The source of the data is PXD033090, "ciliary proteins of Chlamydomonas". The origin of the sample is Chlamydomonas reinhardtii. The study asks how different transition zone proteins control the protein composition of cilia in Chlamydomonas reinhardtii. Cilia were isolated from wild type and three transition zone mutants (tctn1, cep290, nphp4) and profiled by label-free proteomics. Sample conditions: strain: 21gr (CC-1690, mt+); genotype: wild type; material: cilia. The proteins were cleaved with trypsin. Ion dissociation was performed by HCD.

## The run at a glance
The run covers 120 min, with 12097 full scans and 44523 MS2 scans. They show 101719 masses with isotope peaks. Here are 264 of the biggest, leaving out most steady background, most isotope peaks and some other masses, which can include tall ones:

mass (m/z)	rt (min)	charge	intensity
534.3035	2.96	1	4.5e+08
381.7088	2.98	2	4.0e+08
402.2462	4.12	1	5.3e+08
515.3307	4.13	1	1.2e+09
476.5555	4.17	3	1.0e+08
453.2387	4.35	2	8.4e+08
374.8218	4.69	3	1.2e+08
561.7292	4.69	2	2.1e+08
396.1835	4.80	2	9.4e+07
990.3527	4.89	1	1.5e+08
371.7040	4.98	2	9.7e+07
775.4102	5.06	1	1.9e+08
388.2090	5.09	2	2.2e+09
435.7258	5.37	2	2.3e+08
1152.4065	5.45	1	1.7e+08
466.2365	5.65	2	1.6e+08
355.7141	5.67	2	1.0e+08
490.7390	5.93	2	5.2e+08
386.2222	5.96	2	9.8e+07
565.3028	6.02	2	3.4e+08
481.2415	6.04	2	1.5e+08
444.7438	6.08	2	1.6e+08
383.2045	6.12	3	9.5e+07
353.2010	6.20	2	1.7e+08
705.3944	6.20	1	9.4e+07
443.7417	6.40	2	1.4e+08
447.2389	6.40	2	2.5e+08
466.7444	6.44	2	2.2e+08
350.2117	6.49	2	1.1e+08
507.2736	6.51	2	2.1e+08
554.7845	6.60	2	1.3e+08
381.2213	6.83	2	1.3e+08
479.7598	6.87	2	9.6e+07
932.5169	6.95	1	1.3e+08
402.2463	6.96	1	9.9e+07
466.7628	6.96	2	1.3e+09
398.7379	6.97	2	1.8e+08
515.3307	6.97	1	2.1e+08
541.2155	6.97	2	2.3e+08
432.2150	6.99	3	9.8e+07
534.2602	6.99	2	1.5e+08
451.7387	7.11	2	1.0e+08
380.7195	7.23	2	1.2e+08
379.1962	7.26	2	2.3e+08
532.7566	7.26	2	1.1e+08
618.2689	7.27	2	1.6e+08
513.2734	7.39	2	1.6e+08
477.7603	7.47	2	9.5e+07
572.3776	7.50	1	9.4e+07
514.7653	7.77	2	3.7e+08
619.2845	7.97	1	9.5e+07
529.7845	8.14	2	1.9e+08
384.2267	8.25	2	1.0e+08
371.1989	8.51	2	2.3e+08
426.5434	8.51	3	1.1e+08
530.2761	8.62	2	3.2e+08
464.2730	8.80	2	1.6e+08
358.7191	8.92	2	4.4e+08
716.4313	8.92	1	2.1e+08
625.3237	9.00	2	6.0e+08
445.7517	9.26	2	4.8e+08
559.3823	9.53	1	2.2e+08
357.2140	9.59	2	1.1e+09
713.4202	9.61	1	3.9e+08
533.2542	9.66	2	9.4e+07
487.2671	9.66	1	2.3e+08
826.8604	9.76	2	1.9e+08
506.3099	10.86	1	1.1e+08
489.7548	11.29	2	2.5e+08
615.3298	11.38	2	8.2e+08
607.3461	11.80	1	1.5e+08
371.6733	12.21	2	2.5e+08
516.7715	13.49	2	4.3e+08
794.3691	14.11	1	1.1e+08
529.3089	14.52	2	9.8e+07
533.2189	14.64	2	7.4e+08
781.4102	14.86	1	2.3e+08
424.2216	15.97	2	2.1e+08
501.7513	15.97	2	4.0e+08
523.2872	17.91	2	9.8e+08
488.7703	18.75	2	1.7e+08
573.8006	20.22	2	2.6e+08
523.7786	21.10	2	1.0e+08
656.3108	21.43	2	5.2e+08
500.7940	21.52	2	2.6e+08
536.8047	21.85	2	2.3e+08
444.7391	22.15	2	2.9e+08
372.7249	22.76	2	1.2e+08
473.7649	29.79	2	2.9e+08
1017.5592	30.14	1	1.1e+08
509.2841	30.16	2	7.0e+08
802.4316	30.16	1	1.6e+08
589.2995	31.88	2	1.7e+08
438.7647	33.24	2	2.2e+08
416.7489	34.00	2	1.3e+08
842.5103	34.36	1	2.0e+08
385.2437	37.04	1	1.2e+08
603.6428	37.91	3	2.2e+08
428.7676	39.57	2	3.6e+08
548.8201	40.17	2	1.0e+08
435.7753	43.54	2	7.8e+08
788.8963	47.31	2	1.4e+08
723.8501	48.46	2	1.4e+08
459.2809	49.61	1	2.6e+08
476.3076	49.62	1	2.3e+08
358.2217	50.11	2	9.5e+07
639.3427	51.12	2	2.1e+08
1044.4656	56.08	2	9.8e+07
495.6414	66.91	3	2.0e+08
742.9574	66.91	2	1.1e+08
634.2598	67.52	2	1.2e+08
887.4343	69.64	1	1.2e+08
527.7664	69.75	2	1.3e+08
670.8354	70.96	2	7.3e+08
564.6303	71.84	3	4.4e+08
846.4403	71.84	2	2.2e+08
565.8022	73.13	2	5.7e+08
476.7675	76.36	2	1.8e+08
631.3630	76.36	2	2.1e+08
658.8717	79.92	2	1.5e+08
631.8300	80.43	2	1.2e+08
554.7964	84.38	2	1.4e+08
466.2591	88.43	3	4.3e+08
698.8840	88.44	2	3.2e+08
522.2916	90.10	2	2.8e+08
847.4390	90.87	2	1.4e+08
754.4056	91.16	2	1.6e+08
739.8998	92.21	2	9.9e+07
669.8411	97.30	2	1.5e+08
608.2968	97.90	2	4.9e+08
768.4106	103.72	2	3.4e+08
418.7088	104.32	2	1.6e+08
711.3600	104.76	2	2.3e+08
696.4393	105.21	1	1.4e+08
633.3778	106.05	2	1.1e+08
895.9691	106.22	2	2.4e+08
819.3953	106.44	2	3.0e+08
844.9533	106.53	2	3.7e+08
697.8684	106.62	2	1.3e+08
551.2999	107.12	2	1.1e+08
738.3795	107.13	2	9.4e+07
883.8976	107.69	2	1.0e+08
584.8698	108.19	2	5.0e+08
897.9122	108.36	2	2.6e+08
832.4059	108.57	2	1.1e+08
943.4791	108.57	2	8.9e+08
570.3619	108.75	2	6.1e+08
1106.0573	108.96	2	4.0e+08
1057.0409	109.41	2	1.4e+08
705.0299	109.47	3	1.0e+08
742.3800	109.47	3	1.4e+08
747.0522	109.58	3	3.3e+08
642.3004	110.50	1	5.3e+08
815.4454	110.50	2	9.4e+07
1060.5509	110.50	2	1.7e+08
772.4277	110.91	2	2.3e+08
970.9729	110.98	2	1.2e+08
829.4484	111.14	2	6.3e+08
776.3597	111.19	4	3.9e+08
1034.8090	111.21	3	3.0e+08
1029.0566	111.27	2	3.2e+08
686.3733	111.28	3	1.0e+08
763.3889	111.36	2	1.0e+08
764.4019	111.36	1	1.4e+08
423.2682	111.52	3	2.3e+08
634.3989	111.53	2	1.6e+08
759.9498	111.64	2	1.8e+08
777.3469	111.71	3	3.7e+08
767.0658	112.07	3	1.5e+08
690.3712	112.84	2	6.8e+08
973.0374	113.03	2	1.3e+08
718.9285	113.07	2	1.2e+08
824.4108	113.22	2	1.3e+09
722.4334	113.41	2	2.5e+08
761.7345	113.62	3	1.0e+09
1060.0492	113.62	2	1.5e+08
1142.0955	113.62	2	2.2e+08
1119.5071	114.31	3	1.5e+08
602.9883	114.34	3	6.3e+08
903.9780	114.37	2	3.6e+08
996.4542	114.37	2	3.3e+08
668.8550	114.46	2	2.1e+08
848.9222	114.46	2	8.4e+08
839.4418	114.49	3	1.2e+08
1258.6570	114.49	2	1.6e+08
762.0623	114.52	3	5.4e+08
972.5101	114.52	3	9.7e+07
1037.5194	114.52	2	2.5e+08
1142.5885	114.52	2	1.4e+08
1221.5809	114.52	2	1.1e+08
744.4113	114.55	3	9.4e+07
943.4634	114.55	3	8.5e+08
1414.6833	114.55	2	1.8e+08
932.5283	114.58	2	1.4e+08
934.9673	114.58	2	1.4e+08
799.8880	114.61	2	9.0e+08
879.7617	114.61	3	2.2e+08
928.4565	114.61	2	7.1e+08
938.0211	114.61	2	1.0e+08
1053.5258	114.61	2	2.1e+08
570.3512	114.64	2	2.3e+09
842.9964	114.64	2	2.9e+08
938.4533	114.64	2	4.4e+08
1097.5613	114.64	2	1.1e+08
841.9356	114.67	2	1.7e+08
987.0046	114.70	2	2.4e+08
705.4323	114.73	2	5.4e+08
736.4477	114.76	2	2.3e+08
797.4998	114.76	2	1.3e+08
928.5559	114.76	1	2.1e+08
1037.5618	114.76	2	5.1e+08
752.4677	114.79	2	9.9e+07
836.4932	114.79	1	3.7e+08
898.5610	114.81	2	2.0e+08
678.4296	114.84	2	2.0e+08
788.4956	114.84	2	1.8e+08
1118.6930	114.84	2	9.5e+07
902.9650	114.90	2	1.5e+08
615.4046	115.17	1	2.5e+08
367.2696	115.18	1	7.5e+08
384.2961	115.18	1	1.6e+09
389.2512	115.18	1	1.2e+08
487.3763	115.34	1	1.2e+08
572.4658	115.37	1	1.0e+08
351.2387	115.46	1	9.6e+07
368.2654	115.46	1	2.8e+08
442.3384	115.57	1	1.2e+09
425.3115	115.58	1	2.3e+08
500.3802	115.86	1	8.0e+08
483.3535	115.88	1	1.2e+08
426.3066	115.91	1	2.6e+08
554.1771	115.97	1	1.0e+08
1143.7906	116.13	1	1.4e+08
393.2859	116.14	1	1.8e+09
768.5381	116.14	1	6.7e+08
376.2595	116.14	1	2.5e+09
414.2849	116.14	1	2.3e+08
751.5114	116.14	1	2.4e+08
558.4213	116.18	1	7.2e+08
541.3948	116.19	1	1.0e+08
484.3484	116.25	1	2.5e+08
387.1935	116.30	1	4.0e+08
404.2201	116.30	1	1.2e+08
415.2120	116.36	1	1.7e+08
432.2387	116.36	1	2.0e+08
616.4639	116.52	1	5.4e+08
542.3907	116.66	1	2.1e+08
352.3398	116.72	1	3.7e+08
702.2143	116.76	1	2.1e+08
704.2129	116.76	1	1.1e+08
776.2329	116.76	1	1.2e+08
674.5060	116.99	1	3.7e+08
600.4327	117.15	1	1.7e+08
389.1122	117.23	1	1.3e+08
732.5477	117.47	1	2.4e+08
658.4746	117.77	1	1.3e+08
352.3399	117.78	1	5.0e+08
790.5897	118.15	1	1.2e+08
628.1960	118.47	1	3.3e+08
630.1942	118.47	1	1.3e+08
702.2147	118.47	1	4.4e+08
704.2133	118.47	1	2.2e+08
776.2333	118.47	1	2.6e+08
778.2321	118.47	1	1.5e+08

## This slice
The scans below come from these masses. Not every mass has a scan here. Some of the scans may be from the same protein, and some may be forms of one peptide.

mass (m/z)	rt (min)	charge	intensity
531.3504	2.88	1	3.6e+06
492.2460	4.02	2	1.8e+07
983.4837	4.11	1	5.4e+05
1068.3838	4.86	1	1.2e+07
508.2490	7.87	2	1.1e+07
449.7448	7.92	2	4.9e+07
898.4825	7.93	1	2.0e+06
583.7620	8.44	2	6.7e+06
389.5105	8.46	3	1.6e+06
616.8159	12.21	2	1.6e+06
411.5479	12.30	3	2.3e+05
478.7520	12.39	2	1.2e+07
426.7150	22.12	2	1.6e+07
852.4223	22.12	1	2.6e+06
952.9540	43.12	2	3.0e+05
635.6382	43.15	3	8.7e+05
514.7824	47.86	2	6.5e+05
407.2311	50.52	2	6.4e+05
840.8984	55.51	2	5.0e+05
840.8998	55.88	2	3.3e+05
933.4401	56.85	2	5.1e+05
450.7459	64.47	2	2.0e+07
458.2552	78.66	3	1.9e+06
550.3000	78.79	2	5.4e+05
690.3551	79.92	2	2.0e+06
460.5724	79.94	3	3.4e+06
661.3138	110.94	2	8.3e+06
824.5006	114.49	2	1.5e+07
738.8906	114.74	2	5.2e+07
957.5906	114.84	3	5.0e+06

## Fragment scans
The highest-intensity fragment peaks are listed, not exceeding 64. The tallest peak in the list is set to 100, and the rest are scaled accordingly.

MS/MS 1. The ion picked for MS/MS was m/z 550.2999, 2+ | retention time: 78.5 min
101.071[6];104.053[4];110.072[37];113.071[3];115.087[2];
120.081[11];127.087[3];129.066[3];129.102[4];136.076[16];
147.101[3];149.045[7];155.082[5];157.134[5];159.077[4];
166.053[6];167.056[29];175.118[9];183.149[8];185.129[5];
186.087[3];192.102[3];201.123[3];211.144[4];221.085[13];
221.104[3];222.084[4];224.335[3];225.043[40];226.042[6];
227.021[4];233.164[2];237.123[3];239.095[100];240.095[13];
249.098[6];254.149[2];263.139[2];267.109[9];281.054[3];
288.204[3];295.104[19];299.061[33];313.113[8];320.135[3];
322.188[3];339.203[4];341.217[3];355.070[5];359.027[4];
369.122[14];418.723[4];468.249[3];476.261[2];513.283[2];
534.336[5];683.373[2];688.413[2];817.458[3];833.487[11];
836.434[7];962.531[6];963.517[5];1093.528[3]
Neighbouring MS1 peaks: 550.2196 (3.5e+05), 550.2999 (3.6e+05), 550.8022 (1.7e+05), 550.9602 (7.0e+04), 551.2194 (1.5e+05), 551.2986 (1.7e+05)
Fragment matches:
175.118: y1+
534.336: y4+
833.487: y7+
962.531: y8+
267.109: b2+
249.098: b2-H2O+
320.135: b3-H2O+
110.072: imm. H
120.081: imm. F
Possible peptides:
* HEALDLFVR (prob. 0.60)
* anything else (prob. 0.40)
Protein: Uncharacterized protein (CHLRE_12g529700v5, A0A2K3D4Q8), if the peptide is right

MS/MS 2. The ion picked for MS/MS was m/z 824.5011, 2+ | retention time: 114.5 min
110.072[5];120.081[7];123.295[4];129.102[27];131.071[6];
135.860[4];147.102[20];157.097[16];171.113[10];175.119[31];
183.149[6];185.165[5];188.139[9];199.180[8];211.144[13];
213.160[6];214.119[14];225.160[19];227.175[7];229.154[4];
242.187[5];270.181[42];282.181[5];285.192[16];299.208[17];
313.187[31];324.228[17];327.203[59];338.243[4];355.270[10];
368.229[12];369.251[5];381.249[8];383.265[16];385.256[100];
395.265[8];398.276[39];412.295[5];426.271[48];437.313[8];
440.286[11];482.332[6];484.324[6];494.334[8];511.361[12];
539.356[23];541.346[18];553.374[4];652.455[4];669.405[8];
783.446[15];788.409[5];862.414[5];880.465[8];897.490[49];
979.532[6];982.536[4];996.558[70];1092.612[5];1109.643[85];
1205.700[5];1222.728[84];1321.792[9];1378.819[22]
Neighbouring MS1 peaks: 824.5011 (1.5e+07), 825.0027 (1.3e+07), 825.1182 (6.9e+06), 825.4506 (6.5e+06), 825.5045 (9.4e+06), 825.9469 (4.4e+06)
Fragment matches:
175.119: y1+
385.256: y3+
484.324: y4+
541.346: y5+
669.405: y6+
783.446: y7+
897.490: y8+
996.558: y9+
1109.643: y10+
1222.728: y11+
1321.792: y12+
1378.819: y13+
157.097: b2+
270.181: b3+
327.203: b4+
426.271: b5+
539.356: b6+
368.229: y3-NH3+
880.465: y8-NH3+
979.532: y9-NH3+
1092.612: y10-NH3+
1205.700: y11-NH3+
129.102: a2+
242.187: a3+
299.208: a4+
398.276: a5+
511.361: a6+
171.113: int. IG
183.149: int. PL-CO
185.165: int. VI-CO
199.180: int. II-CO
211.144: int. PL
213.160: int. VI
214.119: int. VN
227.175: int. II
369.251: int. VIGV
383.265: int. IGVI
440.286: int. IIVN
Possible peptides:
* GVIGVIIVNNQGVPLR (prob. 0.99)
Protein: Dynein light chain roadblock (CHLRE_12g546400v5, A8IY95)

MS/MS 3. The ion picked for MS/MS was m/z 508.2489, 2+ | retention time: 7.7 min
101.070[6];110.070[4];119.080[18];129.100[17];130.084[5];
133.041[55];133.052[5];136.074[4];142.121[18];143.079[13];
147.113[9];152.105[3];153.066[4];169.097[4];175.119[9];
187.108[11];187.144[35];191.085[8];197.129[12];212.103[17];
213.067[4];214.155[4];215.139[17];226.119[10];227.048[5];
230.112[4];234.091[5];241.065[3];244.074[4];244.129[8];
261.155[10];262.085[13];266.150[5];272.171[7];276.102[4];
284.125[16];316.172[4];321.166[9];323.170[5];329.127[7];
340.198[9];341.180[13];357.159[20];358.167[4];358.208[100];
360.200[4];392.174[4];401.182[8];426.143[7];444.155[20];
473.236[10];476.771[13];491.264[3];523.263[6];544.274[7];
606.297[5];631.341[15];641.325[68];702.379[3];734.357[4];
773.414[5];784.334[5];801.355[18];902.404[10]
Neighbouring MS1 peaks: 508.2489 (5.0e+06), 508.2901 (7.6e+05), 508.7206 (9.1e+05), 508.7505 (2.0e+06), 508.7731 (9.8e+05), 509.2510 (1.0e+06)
Fragment matches:
147.113: y1+
261.155: y2+
358.208: y3+
473.236: y4+
544.274: y5+
641.325: y6+
321.166: y6++
801.355: y7+
401.182: y7++
902.404: y8+
215.139: b2+
130.084: y1-NH3+
244.129: y2-NH3+
340.198: y3-H2O+
341.180: y3-NH3+
784.334: y7-NH3+
392.174: y7-H2O++
197.129: b2-H2O+
357.159: b3-H2O+
187.144: a2+
169.097: int. PA
212.103: int. PN
234.091: int. TC(cam)-CO
244.074: int. TC(cam)-H2O
262.085: int. TC(cam)
284.125: int. PAD
329.127: int. C(cam)PA
444.155: int. C(cam)PAD
Possible peptides:
* ITC(cam)PADPNK (prob. 0.99)
Protein: Cilia- and flagella-associated protein 20 (CFAP20, A8IU92)

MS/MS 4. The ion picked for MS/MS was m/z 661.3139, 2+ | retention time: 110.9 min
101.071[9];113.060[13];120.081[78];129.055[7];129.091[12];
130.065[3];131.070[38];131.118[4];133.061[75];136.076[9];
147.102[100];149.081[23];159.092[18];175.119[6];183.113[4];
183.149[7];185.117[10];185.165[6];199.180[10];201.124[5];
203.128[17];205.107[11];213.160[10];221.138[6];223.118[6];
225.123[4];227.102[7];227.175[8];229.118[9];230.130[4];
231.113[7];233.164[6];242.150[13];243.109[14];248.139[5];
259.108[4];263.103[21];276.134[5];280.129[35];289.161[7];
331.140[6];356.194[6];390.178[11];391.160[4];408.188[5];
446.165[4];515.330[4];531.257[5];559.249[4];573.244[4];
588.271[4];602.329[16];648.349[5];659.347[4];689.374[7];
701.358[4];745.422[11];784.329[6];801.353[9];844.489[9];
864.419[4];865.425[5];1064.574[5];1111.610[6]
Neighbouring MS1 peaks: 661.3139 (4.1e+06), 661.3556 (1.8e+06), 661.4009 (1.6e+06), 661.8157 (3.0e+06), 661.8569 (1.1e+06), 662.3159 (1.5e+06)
Fragment matches:
133.061: y1+
280.129: y2+
408.188: y3+
229.118: b2+
559.249: b5+
801.353: b7+
263.103: y2-NH3+
390.178: y3-H2O+
391.160: y3-NH3+
784.329: b7-NH3+
201.124: a2+
531.257: a5+
331.140: int. SGW
356.194: int. NQI
446.165: int. DSGW
101.071: imm. Q
120.081: imm. F
159.092: imm. W
Possible peptides:
* LDSGWNQIQFN (prob. 0.99)
Protein: Cilia- and flagella-associated protein 20 (CFAP20, A8IU92)

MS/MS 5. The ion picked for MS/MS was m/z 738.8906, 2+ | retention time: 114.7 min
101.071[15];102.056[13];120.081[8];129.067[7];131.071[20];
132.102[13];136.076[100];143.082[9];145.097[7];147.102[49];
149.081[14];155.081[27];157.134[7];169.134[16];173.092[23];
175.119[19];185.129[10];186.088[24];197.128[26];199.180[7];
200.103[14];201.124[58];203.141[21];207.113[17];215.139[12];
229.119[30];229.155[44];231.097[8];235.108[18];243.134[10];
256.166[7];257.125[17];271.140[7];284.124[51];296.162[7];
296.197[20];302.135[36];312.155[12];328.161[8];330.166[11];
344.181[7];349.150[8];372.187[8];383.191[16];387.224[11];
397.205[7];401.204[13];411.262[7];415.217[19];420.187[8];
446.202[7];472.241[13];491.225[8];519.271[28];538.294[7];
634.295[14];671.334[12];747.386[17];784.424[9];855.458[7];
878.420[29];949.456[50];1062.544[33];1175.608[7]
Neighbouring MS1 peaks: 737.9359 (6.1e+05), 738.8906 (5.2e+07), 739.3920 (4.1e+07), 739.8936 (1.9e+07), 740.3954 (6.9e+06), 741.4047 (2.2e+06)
Fragment matches:
175.119: y1+
519.271: y4+
634.295: y5+
747.386: y6+
878.420: y7+
949.456: y8+
1062.544: y9+
173.092: b2+
302.135: b3+
415.217: b4+
155.081: b2-H2O+
284.124: b3-H2O+
397.205: b4-H2O+
145.097: a2+
387.224: a4+
344.181: int. TEI
102.056: imm. E
Possible peptides:
* ATEILAMLDNMVR (prob. 0.90)
Protein: Protein kinase domain-containing protein (CHLRE_11g481000v5, A0A2K3D8P8)

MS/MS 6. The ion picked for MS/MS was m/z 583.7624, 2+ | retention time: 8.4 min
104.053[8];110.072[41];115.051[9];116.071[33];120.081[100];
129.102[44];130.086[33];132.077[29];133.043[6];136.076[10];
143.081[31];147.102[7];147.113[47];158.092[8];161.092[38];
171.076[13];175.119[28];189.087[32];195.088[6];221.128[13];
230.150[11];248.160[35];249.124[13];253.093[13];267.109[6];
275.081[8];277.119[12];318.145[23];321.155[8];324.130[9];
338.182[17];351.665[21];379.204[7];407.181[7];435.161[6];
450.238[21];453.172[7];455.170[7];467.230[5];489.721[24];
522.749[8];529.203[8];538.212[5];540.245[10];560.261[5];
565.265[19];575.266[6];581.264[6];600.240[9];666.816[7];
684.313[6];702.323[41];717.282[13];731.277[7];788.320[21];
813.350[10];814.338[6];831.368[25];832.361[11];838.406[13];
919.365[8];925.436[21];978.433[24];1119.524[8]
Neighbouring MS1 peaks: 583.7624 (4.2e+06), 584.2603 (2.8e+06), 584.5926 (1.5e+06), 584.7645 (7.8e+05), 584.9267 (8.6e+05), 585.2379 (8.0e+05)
Fragment matches:
147.113: y1+
248.160: y2+
379.204: y3+
450.238: y4+
565.265: y5+
702.323: y6+
351.665: y6++
831.368: y7+
978.433: y8+
489.721: y8++
540.245: y9++
189.087: b2+
717.282: b6+
788.320: b7+
919.365: b8+
129.102: y1-H2O+
130.086: y1-NH3+
230.150: y2-H2O+
684.313: y6-H2O+
813.350: y7-H2O+
814.338: y7-NH3+
407.181: y7-H2O++
171.076: b2-H2O+
318.145: b3-H2O+
161.092: a2+
221.128: int. TF-CO
249.124: int. TF
253.093: int. HD
267.109: int. EH
277.119: int. FE
324.130: int. HDA
453.172: int. EHDA
455.170: int. HDAM
529.203: int. FEHD
104.053: imm. M
110.072: imm. H
120.081: imm. F
Possible peptides:
* STFEHDAMTK (prob. 0.99)
Protein: Dynein light chain roadblock (CHLRE_12g546400v5, A8IY95)
Likely co-fragmented peptide: NC(cam)GSGGVGHSGTVNEYR (3+), giving y1+ 175.119, b2+ 275.081, y2+ 338.182, y4+ 581.264, y7+ 838.406, y8+ 925.436, y10+ 1119.524

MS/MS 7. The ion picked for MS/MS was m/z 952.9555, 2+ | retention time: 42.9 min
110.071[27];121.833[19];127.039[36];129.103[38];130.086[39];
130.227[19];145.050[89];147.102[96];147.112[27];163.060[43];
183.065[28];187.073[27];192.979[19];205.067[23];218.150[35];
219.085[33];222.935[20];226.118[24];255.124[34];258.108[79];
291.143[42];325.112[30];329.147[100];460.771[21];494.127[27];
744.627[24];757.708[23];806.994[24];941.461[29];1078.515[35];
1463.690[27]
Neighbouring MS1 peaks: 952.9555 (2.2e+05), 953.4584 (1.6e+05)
Fragment matches:
147.112: y1+
218.150: y2+
941.461: y9+
1078.515: y10+
1463.690: y13+
187.073: b2+
258.108: b3+
329.147: b4+
129.103: y1-H2O+
130.086: y1-NH3+
110.071: imm. H
Possible peptides:
* DAAALEQQHSTFDTTAAK (prob. 0.90)
Protein: Uncharacterized protein (CHLRE_12g529700v5, A0A2K3D4Q8)

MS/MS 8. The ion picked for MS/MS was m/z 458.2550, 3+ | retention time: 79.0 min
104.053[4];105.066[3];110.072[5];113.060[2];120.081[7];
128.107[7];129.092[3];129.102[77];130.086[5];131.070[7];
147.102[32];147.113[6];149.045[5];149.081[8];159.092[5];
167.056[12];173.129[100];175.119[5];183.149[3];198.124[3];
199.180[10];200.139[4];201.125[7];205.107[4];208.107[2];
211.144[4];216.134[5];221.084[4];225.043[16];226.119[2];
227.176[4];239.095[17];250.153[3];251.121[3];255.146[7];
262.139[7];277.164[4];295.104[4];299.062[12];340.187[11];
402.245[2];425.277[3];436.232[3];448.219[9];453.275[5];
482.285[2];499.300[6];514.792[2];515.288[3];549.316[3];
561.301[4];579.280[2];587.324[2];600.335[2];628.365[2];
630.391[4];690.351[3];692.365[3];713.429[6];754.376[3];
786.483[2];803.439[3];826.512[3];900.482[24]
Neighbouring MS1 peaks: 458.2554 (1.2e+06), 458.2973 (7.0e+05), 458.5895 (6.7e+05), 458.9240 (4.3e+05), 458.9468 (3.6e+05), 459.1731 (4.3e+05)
Fragment matches:
147.113: y1+
262.139: y2+
448.219: y3+
561.301: y4+
690.351: y5+
900.482: y7+
514.792: y8++
201.125: b2+
129.102: y1-H2O+
130.086: y1-NH3+
173.129: a2+
340.187: int. PLE
754.376: int. PLEIWD
159.092: imm. W
515.288: y8++ iso1
Possible peptides:
* SIGSKPLEIWDK (prob. 0.99)
Protein: Cilia- and flagella-associated protein 20 (CFAP20, A8IU92)

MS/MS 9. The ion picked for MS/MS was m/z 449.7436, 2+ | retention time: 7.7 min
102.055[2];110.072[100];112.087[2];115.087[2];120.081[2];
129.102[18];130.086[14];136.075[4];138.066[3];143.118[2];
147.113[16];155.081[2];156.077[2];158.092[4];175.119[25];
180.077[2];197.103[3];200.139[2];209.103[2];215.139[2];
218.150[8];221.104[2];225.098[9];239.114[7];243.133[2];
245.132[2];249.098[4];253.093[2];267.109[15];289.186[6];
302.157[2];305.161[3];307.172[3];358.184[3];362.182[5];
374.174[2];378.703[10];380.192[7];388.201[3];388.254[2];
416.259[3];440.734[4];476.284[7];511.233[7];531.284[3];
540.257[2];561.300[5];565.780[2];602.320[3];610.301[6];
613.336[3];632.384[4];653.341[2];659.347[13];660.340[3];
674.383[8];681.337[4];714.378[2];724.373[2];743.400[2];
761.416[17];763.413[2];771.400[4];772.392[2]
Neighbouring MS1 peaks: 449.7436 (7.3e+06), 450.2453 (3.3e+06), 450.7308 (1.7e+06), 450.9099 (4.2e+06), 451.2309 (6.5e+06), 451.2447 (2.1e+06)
Fragment matches:
147.113: y1+
218.150: y2+
289.186: y3+
388.254: y4+
632.384: y6+
761.416: y7+
267.109: b2+
380.192: b3+
511.233: b4+
610.301: b5+
681.337: b6+
129.102: y1-H2O+
130.086: y1-NH3+
200.139: y2-H2O+
249.098: b2-H2O+
362.182: b3-H2O+
239.114: a2+
653.341: a6+
440.734: precursor-H2O++
215.139: int. EI-CO
243.133: int. EI
245.132: int. IM
374.174: int. EIM
102.055: imm. E
110.072: imm. H
Possible peptides:
* HEIMVAAK (prob. 0.99)
Protein: Dynein light chain roadblock (CHLRE_12g546400v5, A8IY95)

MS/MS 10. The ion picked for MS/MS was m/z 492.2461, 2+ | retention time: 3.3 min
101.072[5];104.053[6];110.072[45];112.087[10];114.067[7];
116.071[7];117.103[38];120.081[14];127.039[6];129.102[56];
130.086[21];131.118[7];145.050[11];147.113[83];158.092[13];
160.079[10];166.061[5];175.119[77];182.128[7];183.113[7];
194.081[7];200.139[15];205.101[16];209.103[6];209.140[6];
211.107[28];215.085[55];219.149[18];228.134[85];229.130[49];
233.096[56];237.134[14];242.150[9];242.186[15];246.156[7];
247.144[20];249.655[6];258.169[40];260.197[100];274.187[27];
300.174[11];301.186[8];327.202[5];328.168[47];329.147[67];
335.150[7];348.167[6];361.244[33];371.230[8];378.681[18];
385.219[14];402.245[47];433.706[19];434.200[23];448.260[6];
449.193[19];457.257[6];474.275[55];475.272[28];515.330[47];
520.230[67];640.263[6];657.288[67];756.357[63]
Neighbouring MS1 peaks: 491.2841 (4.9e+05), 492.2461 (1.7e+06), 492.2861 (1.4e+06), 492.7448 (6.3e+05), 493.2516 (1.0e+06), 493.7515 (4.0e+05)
Fragment matches:
175.119: y1+
335.150: y2+
449.193: y3+
520.230: y4+
657.288: y5+
329.147: y5++
756.357: y6+
378.681: y6++
228.134: b2+
327.202: b3+
158.092: y1-NH3+
640.263: y5-NH3+
434.200: y7-NH3++
211.107: b2-NH3+
200.139: a2+
101.072: imm. Q
110.072: imm. H
112.087: imm. R-NH3
Possible peptides:
* VQVHANC(cam)R (prob. 0.99)
Protein: Cilia- and flagella-associated protein 20 (CFAP20, A8IU92)

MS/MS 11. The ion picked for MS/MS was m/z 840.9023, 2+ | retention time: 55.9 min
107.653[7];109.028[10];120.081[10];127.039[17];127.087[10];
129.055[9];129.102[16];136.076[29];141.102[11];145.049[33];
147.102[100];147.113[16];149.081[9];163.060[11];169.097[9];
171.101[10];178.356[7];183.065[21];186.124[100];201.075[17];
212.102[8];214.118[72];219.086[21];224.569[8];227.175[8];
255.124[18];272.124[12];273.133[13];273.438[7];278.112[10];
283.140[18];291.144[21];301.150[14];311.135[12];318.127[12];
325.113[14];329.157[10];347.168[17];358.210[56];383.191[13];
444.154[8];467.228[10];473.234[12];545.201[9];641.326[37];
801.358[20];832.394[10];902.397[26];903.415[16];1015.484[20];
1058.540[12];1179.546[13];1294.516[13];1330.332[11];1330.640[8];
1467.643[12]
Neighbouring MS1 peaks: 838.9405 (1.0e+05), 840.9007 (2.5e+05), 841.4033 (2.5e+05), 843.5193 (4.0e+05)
Compared with scan 3, the neutral mass is about 665.31 Da heavier. Shared peaks include that scan's y1+, y3+, y4+, y6+, y7+ and y8+.
Fragment matches:
147.113: y1+
358.210: y3+
473.234: y4+
641.326: y6+
801.358: y7+
902.397: y8+
1015.484: y9+
214.118: b2+
301.150: b3+
129.102: y1-H2O+
283.140: b3-H2O+
186.124: a2+
832.394: precursor-NH3++
141.102: int. PA-CO
169.097: int. PA
212.102: int. PN
444.154: int. C(cam)PAD
136.076: imm. Y
Possible peptides:
* NVSTTYITC(cam)PADPNK (prob. 0.99)
Protein: Cilia- and flagella-associated protein 20 (CFAP20, A8IU92)

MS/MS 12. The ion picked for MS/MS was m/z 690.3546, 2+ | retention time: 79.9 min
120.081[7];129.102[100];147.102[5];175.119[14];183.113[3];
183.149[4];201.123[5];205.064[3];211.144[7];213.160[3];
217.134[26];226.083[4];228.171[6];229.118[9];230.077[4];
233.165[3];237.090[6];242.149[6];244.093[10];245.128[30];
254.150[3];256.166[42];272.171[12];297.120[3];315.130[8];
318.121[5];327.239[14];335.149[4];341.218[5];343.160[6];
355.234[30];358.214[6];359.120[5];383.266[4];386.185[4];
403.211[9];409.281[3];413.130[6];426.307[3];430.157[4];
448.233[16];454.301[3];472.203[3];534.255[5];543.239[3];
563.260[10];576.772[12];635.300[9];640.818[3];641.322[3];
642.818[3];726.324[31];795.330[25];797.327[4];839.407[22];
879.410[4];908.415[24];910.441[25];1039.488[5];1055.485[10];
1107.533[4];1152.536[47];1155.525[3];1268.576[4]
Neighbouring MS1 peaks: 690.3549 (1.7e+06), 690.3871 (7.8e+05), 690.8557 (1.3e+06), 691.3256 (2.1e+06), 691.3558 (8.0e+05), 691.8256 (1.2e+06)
Fragment matches:
175.119: y1+
403.211: y3+
534.255: y4+
635.300: y5+
795.330: y6+
908.415: y7+
1055.485: y8+
1152.536: y9+
576.772: y9++
640.818: y10++
228.171: b2+
386.185: y3-NH3+
211.144: b2-NH3+
358.214: int. PFI
120.081: imm. F
641.322: y10++ iso1
Possible peptides:
* VKPFIC(cam)TMPMR (prob. 0.99)
Protein: Cilia- and flagella-associated protein 20 (CFAP20, A8IU92)

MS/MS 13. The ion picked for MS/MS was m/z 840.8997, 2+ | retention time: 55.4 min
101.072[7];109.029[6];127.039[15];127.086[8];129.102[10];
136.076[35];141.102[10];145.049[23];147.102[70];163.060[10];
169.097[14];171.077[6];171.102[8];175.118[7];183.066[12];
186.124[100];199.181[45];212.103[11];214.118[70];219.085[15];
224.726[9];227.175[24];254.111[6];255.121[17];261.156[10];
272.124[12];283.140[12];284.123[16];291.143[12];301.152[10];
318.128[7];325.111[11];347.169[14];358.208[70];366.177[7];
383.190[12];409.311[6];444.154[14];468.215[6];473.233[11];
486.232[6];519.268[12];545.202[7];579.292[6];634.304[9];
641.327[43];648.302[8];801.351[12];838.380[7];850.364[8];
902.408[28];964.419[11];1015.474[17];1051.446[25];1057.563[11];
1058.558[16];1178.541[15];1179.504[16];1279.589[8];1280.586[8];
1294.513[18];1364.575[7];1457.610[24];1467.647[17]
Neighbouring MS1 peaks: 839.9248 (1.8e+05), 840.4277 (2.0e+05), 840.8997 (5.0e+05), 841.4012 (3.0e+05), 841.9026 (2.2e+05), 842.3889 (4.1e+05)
Same precursor as scan 11. Recurring here: that scan's b2+, b3+, y3+, y4+, y6+, y7+, y8+ and y9+.
Fragment matches:
261.156: y2+
358.208: y3+
473.233: y4+
641.327: y6+
801.351: y7+
902.408: y8+
1015.474: y9+
1178.541: y10+
1279.589: y11+
214.118: b2+
301.152: b3+
129.102: y1-H2O+
283.140: b3-H2O+
284.123: b3-NH3+
648.302: b6-H2O+
186.124: a2+
141.102: int. PA-CO
169.097: int. PA
212.103: int. PN
444.154: int. C(cam)PAD
136.076: imm. Y
1280.586: y11+ iso1
Possible peptides:
* NVSTTYITC(cam)PADPNK (prob. 0.99)
Protein: Cilia- and flagella-associated protein 20 (CFAP20, A8IU92)

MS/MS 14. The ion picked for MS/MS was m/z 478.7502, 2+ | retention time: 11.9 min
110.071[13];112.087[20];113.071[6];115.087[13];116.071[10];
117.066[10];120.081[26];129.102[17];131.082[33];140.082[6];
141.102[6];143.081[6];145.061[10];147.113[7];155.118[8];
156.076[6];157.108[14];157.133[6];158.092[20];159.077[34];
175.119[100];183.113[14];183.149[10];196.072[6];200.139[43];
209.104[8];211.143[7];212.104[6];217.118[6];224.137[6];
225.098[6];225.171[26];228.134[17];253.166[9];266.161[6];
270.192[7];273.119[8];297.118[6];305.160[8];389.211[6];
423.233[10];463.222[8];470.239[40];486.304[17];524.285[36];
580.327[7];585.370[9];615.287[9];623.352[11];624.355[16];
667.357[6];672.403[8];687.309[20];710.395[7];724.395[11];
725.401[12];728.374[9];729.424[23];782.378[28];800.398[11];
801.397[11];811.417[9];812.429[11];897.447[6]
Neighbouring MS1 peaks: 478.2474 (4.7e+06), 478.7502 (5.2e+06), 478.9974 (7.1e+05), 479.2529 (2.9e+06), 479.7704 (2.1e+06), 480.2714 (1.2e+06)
Fragment matches:
175.119: y1+
687.309: y5+
800.398: y6+
270.192: b2+
580.327: b4+
667.357: b5+
782.378: b6+
157.108: y1-H2O+
158.092: y1-NH3+
273.119: y2-NH3+
253.166: b2-NH3+
470.239: precursor-NH3++
112.087: imm. R-NH3
120.081: imm. F
Possible peptides:
* RIYFSDR (prob. 0.99)
Protein: Cilia- and flagella-associated protein 20 (CFAP20, A8IU92)
Likely co-fragmented peptide: GSSTVTTFR (2+), giving b2+ 145.061, y3+ 423.233, y4+ 524.285, y5+ 623.352, y6+ 724.395

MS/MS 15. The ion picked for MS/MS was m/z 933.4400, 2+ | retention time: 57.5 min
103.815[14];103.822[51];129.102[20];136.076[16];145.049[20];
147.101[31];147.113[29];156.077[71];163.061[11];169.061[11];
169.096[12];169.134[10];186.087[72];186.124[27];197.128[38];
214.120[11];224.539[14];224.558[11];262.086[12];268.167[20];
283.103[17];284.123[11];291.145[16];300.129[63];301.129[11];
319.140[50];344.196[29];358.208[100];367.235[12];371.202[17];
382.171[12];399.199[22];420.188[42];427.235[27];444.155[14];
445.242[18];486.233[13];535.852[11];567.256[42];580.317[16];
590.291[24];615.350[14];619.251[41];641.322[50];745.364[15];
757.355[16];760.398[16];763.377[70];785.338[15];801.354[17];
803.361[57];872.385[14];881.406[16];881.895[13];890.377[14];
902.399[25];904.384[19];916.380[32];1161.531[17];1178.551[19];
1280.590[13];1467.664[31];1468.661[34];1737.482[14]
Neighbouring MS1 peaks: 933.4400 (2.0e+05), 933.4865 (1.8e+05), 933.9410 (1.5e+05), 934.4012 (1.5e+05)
Relative to scan 11, the neutral mass is about 185.08 Da heavier. Recurring here: that scan's y1+, y3+, y6+, y7+ and y8+. Shifted by that mass: scan 11's b2+ to 399.199 (b4+ here), b3+ to 486.233 (b5+ here).
Fragment matches:
147.113: y1+
358.208: y3+
641.322: y6+
801.354: y7+
902.399: y8+
1178.551: y10+
1467.664: y13+
186.087: b2+
300.129: b3+
399.199: b4+
486.233: b5+
129.102: y1-H2O+
1161.531: y10-NH3+
169.061: b2-NH3+
283.103: b3-NH3+
382.171: b4-NH3+
371.202: a4+
284.123: int. PAD
444.155: int. C(cam)PAD
136.076: imm. Y
1468.661: y13+ iso1
Possible peptides:
* GQNVSTTYITC(cam)PADPNK (prob. 0.99)
Protein: Cilia- and flagella-associated protein 20 (CFAP20, A8IU92)

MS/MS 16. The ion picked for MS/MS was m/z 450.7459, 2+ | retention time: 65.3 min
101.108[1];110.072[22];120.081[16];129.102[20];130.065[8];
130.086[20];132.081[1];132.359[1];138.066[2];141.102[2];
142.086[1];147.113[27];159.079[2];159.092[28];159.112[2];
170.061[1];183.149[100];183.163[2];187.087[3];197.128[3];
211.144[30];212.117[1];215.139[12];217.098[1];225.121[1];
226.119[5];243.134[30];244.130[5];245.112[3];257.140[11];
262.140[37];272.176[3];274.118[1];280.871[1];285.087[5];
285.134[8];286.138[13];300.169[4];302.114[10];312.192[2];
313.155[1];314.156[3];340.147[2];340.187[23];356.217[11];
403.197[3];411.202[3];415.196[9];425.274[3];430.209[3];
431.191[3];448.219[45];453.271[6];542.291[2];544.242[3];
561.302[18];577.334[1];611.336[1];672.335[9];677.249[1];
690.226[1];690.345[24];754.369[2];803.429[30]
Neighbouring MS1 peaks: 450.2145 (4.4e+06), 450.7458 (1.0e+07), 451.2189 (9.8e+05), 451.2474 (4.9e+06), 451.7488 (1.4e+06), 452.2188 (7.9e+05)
Relative to scan 8, the neutral mass is about 472.27 Da lighter. The peaks in common include that scan's y1+, y2+, y3+, y4+ and y5+.
Fragment matches:
147.113: y1+
262.140: y2+
448.219: y3+
561.302: y4+
690.345: y5+
803.429: y6+
211.144: b2+
340.187: b3+
453.271: b4+
129.102: y1-H2O+
130.086: y1-NH3+
244.130: y2-H2O+
245.112: y2-NH3+
430.209: y3-H2O+
431.191: y3-NH3+
672.335: y5-H2O+
183.149: a2+
312.192: a3+
425.274: a4+
215.139: int. LE-CO
243.134: int. LE
272.176: int. IW-CO
274.118: int. WD-CO
300.169: int. IW
302.114: int. WD
356.217: int. LEI
415.196: int. IWD
544.242: int. EIWD
101.108: imm. K
159.092: imm. W
Possible peptides:
* PLEIWDK (prob. 0.99)
Protein: Cilia- and flagella-associated protein 20 (CFAP20, A8IU92)

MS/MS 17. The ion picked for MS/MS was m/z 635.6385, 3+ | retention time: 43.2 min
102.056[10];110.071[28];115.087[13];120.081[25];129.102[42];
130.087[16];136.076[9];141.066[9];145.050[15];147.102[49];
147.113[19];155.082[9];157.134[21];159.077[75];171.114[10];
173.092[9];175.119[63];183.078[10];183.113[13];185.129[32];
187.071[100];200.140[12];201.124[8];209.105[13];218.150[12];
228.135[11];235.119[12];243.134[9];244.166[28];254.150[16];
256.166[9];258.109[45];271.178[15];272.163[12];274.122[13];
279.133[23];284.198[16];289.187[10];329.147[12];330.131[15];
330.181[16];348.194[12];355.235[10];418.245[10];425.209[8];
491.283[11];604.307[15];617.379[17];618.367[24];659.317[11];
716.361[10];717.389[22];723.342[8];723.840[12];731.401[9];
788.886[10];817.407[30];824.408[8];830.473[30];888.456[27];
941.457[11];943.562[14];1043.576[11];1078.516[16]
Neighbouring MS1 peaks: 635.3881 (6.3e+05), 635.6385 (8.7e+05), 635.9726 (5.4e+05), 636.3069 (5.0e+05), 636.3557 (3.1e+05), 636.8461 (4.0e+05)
The same neutral mass as scan 7, at another charge and at about the same time. The peaks in common include that scan's b2+, b3+, b4+, y1+, y2+, y9+ and y10+.
Fragment matches:
147.113: y1+
218.150: y2+
289.187: y3+
491.283: y5+
941.457: y9+
1078.516: y10+
788.886: y14++
824.408: y15++
187.071: b2+
258.109: b3+
329.147: b4+
129.102: y1-H2O+
130.087: y1-NH3+
200.140: y2-H2O+
201.124: y2-NH3+
271.178: y3-H2O+
272.163: y3-NH3+
723.342: y13-H2O++
159.077: a2+
256.166: int. AAL
102.056: imm. E
110.071: imm. H
120.081: imm. F
723.840: y13-H2O++ iso1
Possible peptides:
* DAAALEQQHSTFDTTAAK (prob. 0.99)
Protein: Uncharacterized protein (CHLRE_12g529700v5, A0A2K3D4Q8)

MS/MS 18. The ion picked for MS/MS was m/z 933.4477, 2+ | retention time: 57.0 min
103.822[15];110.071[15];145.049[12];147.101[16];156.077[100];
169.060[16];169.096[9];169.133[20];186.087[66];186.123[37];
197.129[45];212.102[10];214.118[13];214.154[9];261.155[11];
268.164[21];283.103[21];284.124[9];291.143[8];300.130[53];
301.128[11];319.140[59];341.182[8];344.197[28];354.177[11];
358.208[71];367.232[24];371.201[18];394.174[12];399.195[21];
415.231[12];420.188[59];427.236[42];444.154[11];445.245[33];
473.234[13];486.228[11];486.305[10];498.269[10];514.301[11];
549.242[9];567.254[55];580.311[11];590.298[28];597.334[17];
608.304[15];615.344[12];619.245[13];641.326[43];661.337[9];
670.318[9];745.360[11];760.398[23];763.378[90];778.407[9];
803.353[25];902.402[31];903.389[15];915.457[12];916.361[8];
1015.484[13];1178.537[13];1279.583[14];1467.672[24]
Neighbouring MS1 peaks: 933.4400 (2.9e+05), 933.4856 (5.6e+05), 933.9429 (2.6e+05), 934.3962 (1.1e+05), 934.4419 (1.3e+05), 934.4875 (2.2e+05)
The same precursor as scan 15. Shared peaks include that scan's b3+, b4+, b5+, y3+, y6+, y8+, y10+ and y13+.
Fragment matches:
261.155: y2+
358.208: y3+
473.234: y4+
641.326: y6+
902.402: y8+
1015.484: y9+
1178.537: y10+
1279.583: y11+
1467.672: y13+
186.087: b2+
300.130: b3+
399.195: b4+
486.228: b5+
341.182: y3-NH3+
169.060: b2-NH3+
283.103: b3-NH3+
670.318: b7-H2O+
371.201: a4+
284.124: int. PAD
444.154: int. C(cam)PAD
Possible peptides:
* GQNVSTTYITC(cam)PADPNK (prob. 0.90)
Protein: Cilia- and flagella-associated protein 20 (CFAP20, A8IU92)

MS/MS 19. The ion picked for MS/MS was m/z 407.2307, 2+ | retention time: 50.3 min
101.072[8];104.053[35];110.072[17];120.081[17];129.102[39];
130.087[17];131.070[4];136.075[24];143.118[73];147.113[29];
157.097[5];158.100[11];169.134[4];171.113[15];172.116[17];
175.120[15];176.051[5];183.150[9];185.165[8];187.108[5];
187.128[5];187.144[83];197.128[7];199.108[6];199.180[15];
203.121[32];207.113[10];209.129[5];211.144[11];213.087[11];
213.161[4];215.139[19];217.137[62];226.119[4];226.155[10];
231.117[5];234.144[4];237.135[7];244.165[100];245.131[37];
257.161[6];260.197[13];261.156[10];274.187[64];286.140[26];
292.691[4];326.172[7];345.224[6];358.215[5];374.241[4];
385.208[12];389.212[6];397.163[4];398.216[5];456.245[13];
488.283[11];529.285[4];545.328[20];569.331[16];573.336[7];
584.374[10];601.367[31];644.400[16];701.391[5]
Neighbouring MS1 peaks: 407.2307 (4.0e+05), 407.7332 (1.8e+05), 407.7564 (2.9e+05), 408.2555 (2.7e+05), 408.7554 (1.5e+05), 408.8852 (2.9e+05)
Fragment matches:
147.113: y1+
244.165: y2+
456.245: y4+
569.331: y5+
245.131: b2+
358.215: b3+
129.102: y1-H2O+
130.087: y1-NH3+
226.155: y2-H2O+
217.137: a2+
326.172: int. LPD
104.053: imm. M
Possible peptides:
* MLLPDPK (prob. 0.95)
Protein: Protein kinase domain-containing protein (CHLRE_11g481000v5, A0A2K3D8P8)

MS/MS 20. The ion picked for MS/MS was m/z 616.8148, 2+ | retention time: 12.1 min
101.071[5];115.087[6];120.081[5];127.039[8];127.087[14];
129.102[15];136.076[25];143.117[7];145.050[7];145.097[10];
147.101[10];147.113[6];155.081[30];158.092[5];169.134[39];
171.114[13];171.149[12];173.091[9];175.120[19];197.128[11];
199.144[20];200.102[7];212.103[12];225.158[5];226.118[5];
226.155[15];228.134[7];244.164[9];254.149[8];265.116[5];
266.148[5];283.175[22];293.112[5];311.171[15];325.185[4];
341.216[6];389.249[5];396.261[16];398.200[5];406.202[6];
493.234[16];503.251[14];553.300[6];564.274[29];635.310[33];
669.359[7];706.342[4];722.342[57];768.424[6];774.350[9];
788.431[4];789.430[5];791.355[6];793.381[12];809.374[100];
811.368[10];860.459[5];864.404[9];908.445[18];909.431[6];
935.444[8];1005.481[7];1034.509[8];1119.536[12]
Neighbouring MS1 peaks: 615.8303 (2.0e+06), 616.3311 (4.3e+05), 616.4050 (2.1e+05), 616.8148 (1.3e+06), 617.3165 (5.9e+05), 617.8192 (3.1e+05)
Fragment matches:
175.120: y1+
406.202: y4+
493.234: y5+
564.274: y6+
635.310: y7+
722.342: y8+
809.374: y9+
908.445: y10+
1005.481: y11+
503.251: y11++
1119.536: y13+
171.114: b2+
228.134: b3+
325.185: b4+
669.359: b8+
158.092: y1-NH3+
791.355: y9-H2O+
143.117: a2+
127.087: int. GP-CO
155.081: int. GP
169.134: int. PV-CO
197.128: int. PV
212.103: int. GGP
254.149: int. GPV
311.171: int. GGPV
Possible peptides:
* LGGPVSSAASSSGR (prob. 0.99)
Protein: Uncharacterized protein (CHLRE_12g529700v5, A0A2K3D4Q8)

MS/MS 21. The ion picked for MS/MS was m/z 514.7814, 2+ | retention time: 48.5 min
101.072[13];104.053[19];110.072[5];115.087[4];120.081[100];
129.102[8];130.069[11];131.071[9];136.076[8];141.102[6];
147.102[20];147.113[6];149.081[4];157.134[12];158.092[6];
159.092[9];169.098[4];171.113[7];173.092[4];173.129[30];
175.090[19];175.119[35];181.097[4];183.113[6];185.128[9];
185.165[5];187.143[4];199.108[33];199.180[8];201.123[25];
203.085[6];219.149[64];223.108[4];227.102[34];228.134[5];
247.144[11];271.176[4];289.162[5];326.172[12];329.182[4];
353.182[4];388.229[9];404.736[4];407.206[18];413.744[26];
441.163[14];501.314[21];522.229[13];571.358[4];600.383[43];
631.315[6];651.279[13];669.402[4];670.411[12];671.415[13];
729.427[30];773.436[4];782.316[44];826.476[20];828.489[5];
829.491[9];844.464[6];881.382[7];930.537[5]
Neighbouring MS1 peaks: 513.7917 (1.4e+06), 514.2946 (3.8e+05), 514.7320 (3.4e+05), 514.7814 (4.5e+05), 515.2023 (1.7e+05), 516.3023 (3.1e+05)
Fragment matches:
175.119: y1+
289.162: y2+
388.229: y3+
501.314: y4+
600.383: y5+
729.427: y6+
826.476: y7+
413.744: y7++
203.085: b2+
158.092: y1-NH3+
404.736: y7-H2O++
175.090: a2+
326.172: int. PEV
104.053: imm. M
Possible peptides:
* MAPEVLVNR (prob. 0.99)
Protein: Protein kinase domain-containing protein (CHLRE_11g481000v5, A0A2K3D8P8)

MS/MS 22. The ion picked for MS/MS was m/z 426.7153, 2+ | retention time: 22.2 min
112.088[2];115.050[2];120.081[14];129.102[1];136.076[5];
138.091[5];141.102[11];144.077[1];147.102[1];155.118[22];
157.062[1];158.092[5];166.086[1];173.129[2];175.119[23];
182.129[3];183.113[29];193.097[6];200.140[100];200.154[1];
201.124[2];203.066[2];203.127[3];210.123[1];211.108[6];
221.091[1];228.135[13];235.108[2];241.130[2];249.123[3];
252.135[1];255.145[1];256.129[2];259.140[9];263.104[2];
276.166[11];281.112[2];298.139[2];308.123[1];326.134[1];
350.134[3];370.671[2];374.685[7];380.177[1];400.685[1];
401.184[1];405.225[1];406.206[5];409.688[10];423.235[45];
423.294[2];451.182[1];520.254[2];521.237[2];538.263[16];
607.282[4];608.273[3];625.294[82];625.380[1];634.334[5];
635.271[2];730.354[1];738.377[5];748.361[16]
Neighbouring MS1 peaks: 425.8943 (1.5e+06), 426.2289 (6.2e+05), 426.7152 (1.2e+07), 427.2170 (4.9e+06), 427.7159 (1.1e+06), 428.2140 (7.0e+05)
Fragment matches:
175.119: y1+
276.166: y2+
423.235: y3+
538.263: y4+
625.294: y5+
738.377: y6+
228.135: b2+
158.092: y1-NH3+
259.140: y2-NH3+
405.225: y3-H2O+
406.206: y3-NH3+
520.254: y4-H2O+
521.237: y4-NH3+
607.282: y5-H2O+
608.273: y5-NH3+
210.123: b2-H2O+
211.108: b2-NH3+
298.139: b3-NH3+
200.140: a2+
173.129: int. LS-CO
183.113: int. LS-H2O
201.124: int. LS
203.066: int. SD
235.108: int. DF-CO
249.123: int. FT
263.104: int. DF
350.134: int. SDF
451.182: int. SDFT
112.088: imm. R-NH3
120.081: imm. F
Possible peptides:
* NLSDFTR (prob. 0.99)
Protein: Cilia- and flagella-associated protein 20 (CFAP20, A8IU92)

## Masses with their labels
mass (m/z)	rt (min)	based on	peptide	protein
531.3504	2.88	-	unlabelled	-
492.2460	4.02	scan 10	VQVHANC(cam)R	CFAP20
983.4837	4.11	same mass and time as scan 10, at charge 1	VQVHANC(cam)R	CFAP20
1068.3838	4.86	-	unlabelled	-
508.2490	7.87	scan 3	ITC(cam)PADPNK	CFAP20
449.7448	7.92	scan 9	HEIMVAAK	Dynein light chain roadblock (A8IY95)
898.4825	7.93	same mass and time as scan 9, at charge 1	HEIMVAAK	Dynein light chain roadblock (A8IY95)
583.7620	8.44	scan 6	STFEHDAMTK	Dynein light chain roadblock (A8IY95)
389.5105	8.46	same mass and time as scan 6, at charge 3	STFEHDAMTK	Dynein light chain roadblock (A8IY95)
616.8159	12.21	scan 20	LGGPVSSAASSSGR	Uncharacterized protein (A0A2K3D4Q8)
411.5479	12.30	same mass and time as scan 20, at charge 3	LGGPVSSAASSSGR	Uncharacterized protein (A0A2K3D4Q8)
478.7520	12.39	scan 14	RIYFSDR	CFAP20
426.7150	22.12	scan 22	NLSDFTR	CFAP20
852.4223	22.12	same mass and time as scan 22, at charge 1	NLSDFTR	CFAP20
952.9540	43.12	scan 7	DAAALEQQHSTFDTTAAK	Uncharacterized protein (A0A2K3D4Q8)
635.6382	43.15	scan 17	DAAALEQQHSTFDTTAAK	Uncharacterized protein (A0A2K3D4Q8)
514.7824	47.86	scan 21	MAPEVLVNR	Protein kinase domain-containing protein (A0A2K3D8P8)
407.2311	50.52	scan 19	MLLPDPK	Protein kinase domain-containing protein (A0A2K3D8P8)
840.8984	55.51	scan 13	NVSTTYITC(cam)PADPNK	CFAP20
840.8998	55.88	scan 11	NVSTTYITC(cam)PADPNK	CFAP20
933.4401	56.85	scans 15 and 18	GQNVSTTYITC(cam)PADPNK	CFAP20
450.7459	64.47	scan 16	PLEIWDK	CFAP20
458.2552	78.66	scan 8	SIGSKPLEIWDK	CFAP20
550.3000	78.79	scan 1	HEALDLFVR (uncertain)	Uncharacterized protein (A0A2K3D4Q8), if the peptide is right
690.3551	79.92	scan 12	VKPFIC(cam)TMPMR	CFAP20
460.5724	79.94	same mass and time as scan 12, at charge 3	VKPFIC(cam)TMPMR	CFAP20
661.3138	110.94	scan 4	LDSGWNQIQFN	CFAP20
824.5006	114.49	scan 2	GVIGVIIVNNQGVPLR	Dynein light chain roadblock (A8IY95)
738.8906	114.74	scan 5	ATEILAMLDNMVR	Protein kinase domain-containing protein (A0A2K3D8P8)
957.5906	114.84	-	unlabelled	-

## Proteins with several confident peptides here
- Scans 2, 6 and 9: 3 peptides of Dynein light chain roadblock (CHLRE_12g546400v5, A8IY95). These scans cover residues 16-41 and 77-84 of its 100 residues.
- Scans 3, 4, 8, 10, 11, 12, 13, 14, 15, 16, 18 and 22: 10 peptides of Cilia- and flagella-associated protein 20 (CFAP20, A8IU92). These scans cover residues 16-27, 51-67, 114-141, 154-161 and 164-170 of its 190 residues.
- Scans 5, 19 and 21: 3 peptides of Protein kinase domain-containing protein (CHLRE_11g481000v5, A0A2K3D8P8). These scans cover residues 177-185, 224-236 and 258-264 of its 365 residues.
- Scans 7, 17 and 20: 2 peptides of Uncharacterized protein (CHLRE_12g529700v5, A0A2K3D4Q8). These scans cover residues 422-439 and 670-683 of its 962 residues. Scan 1 may belong here too.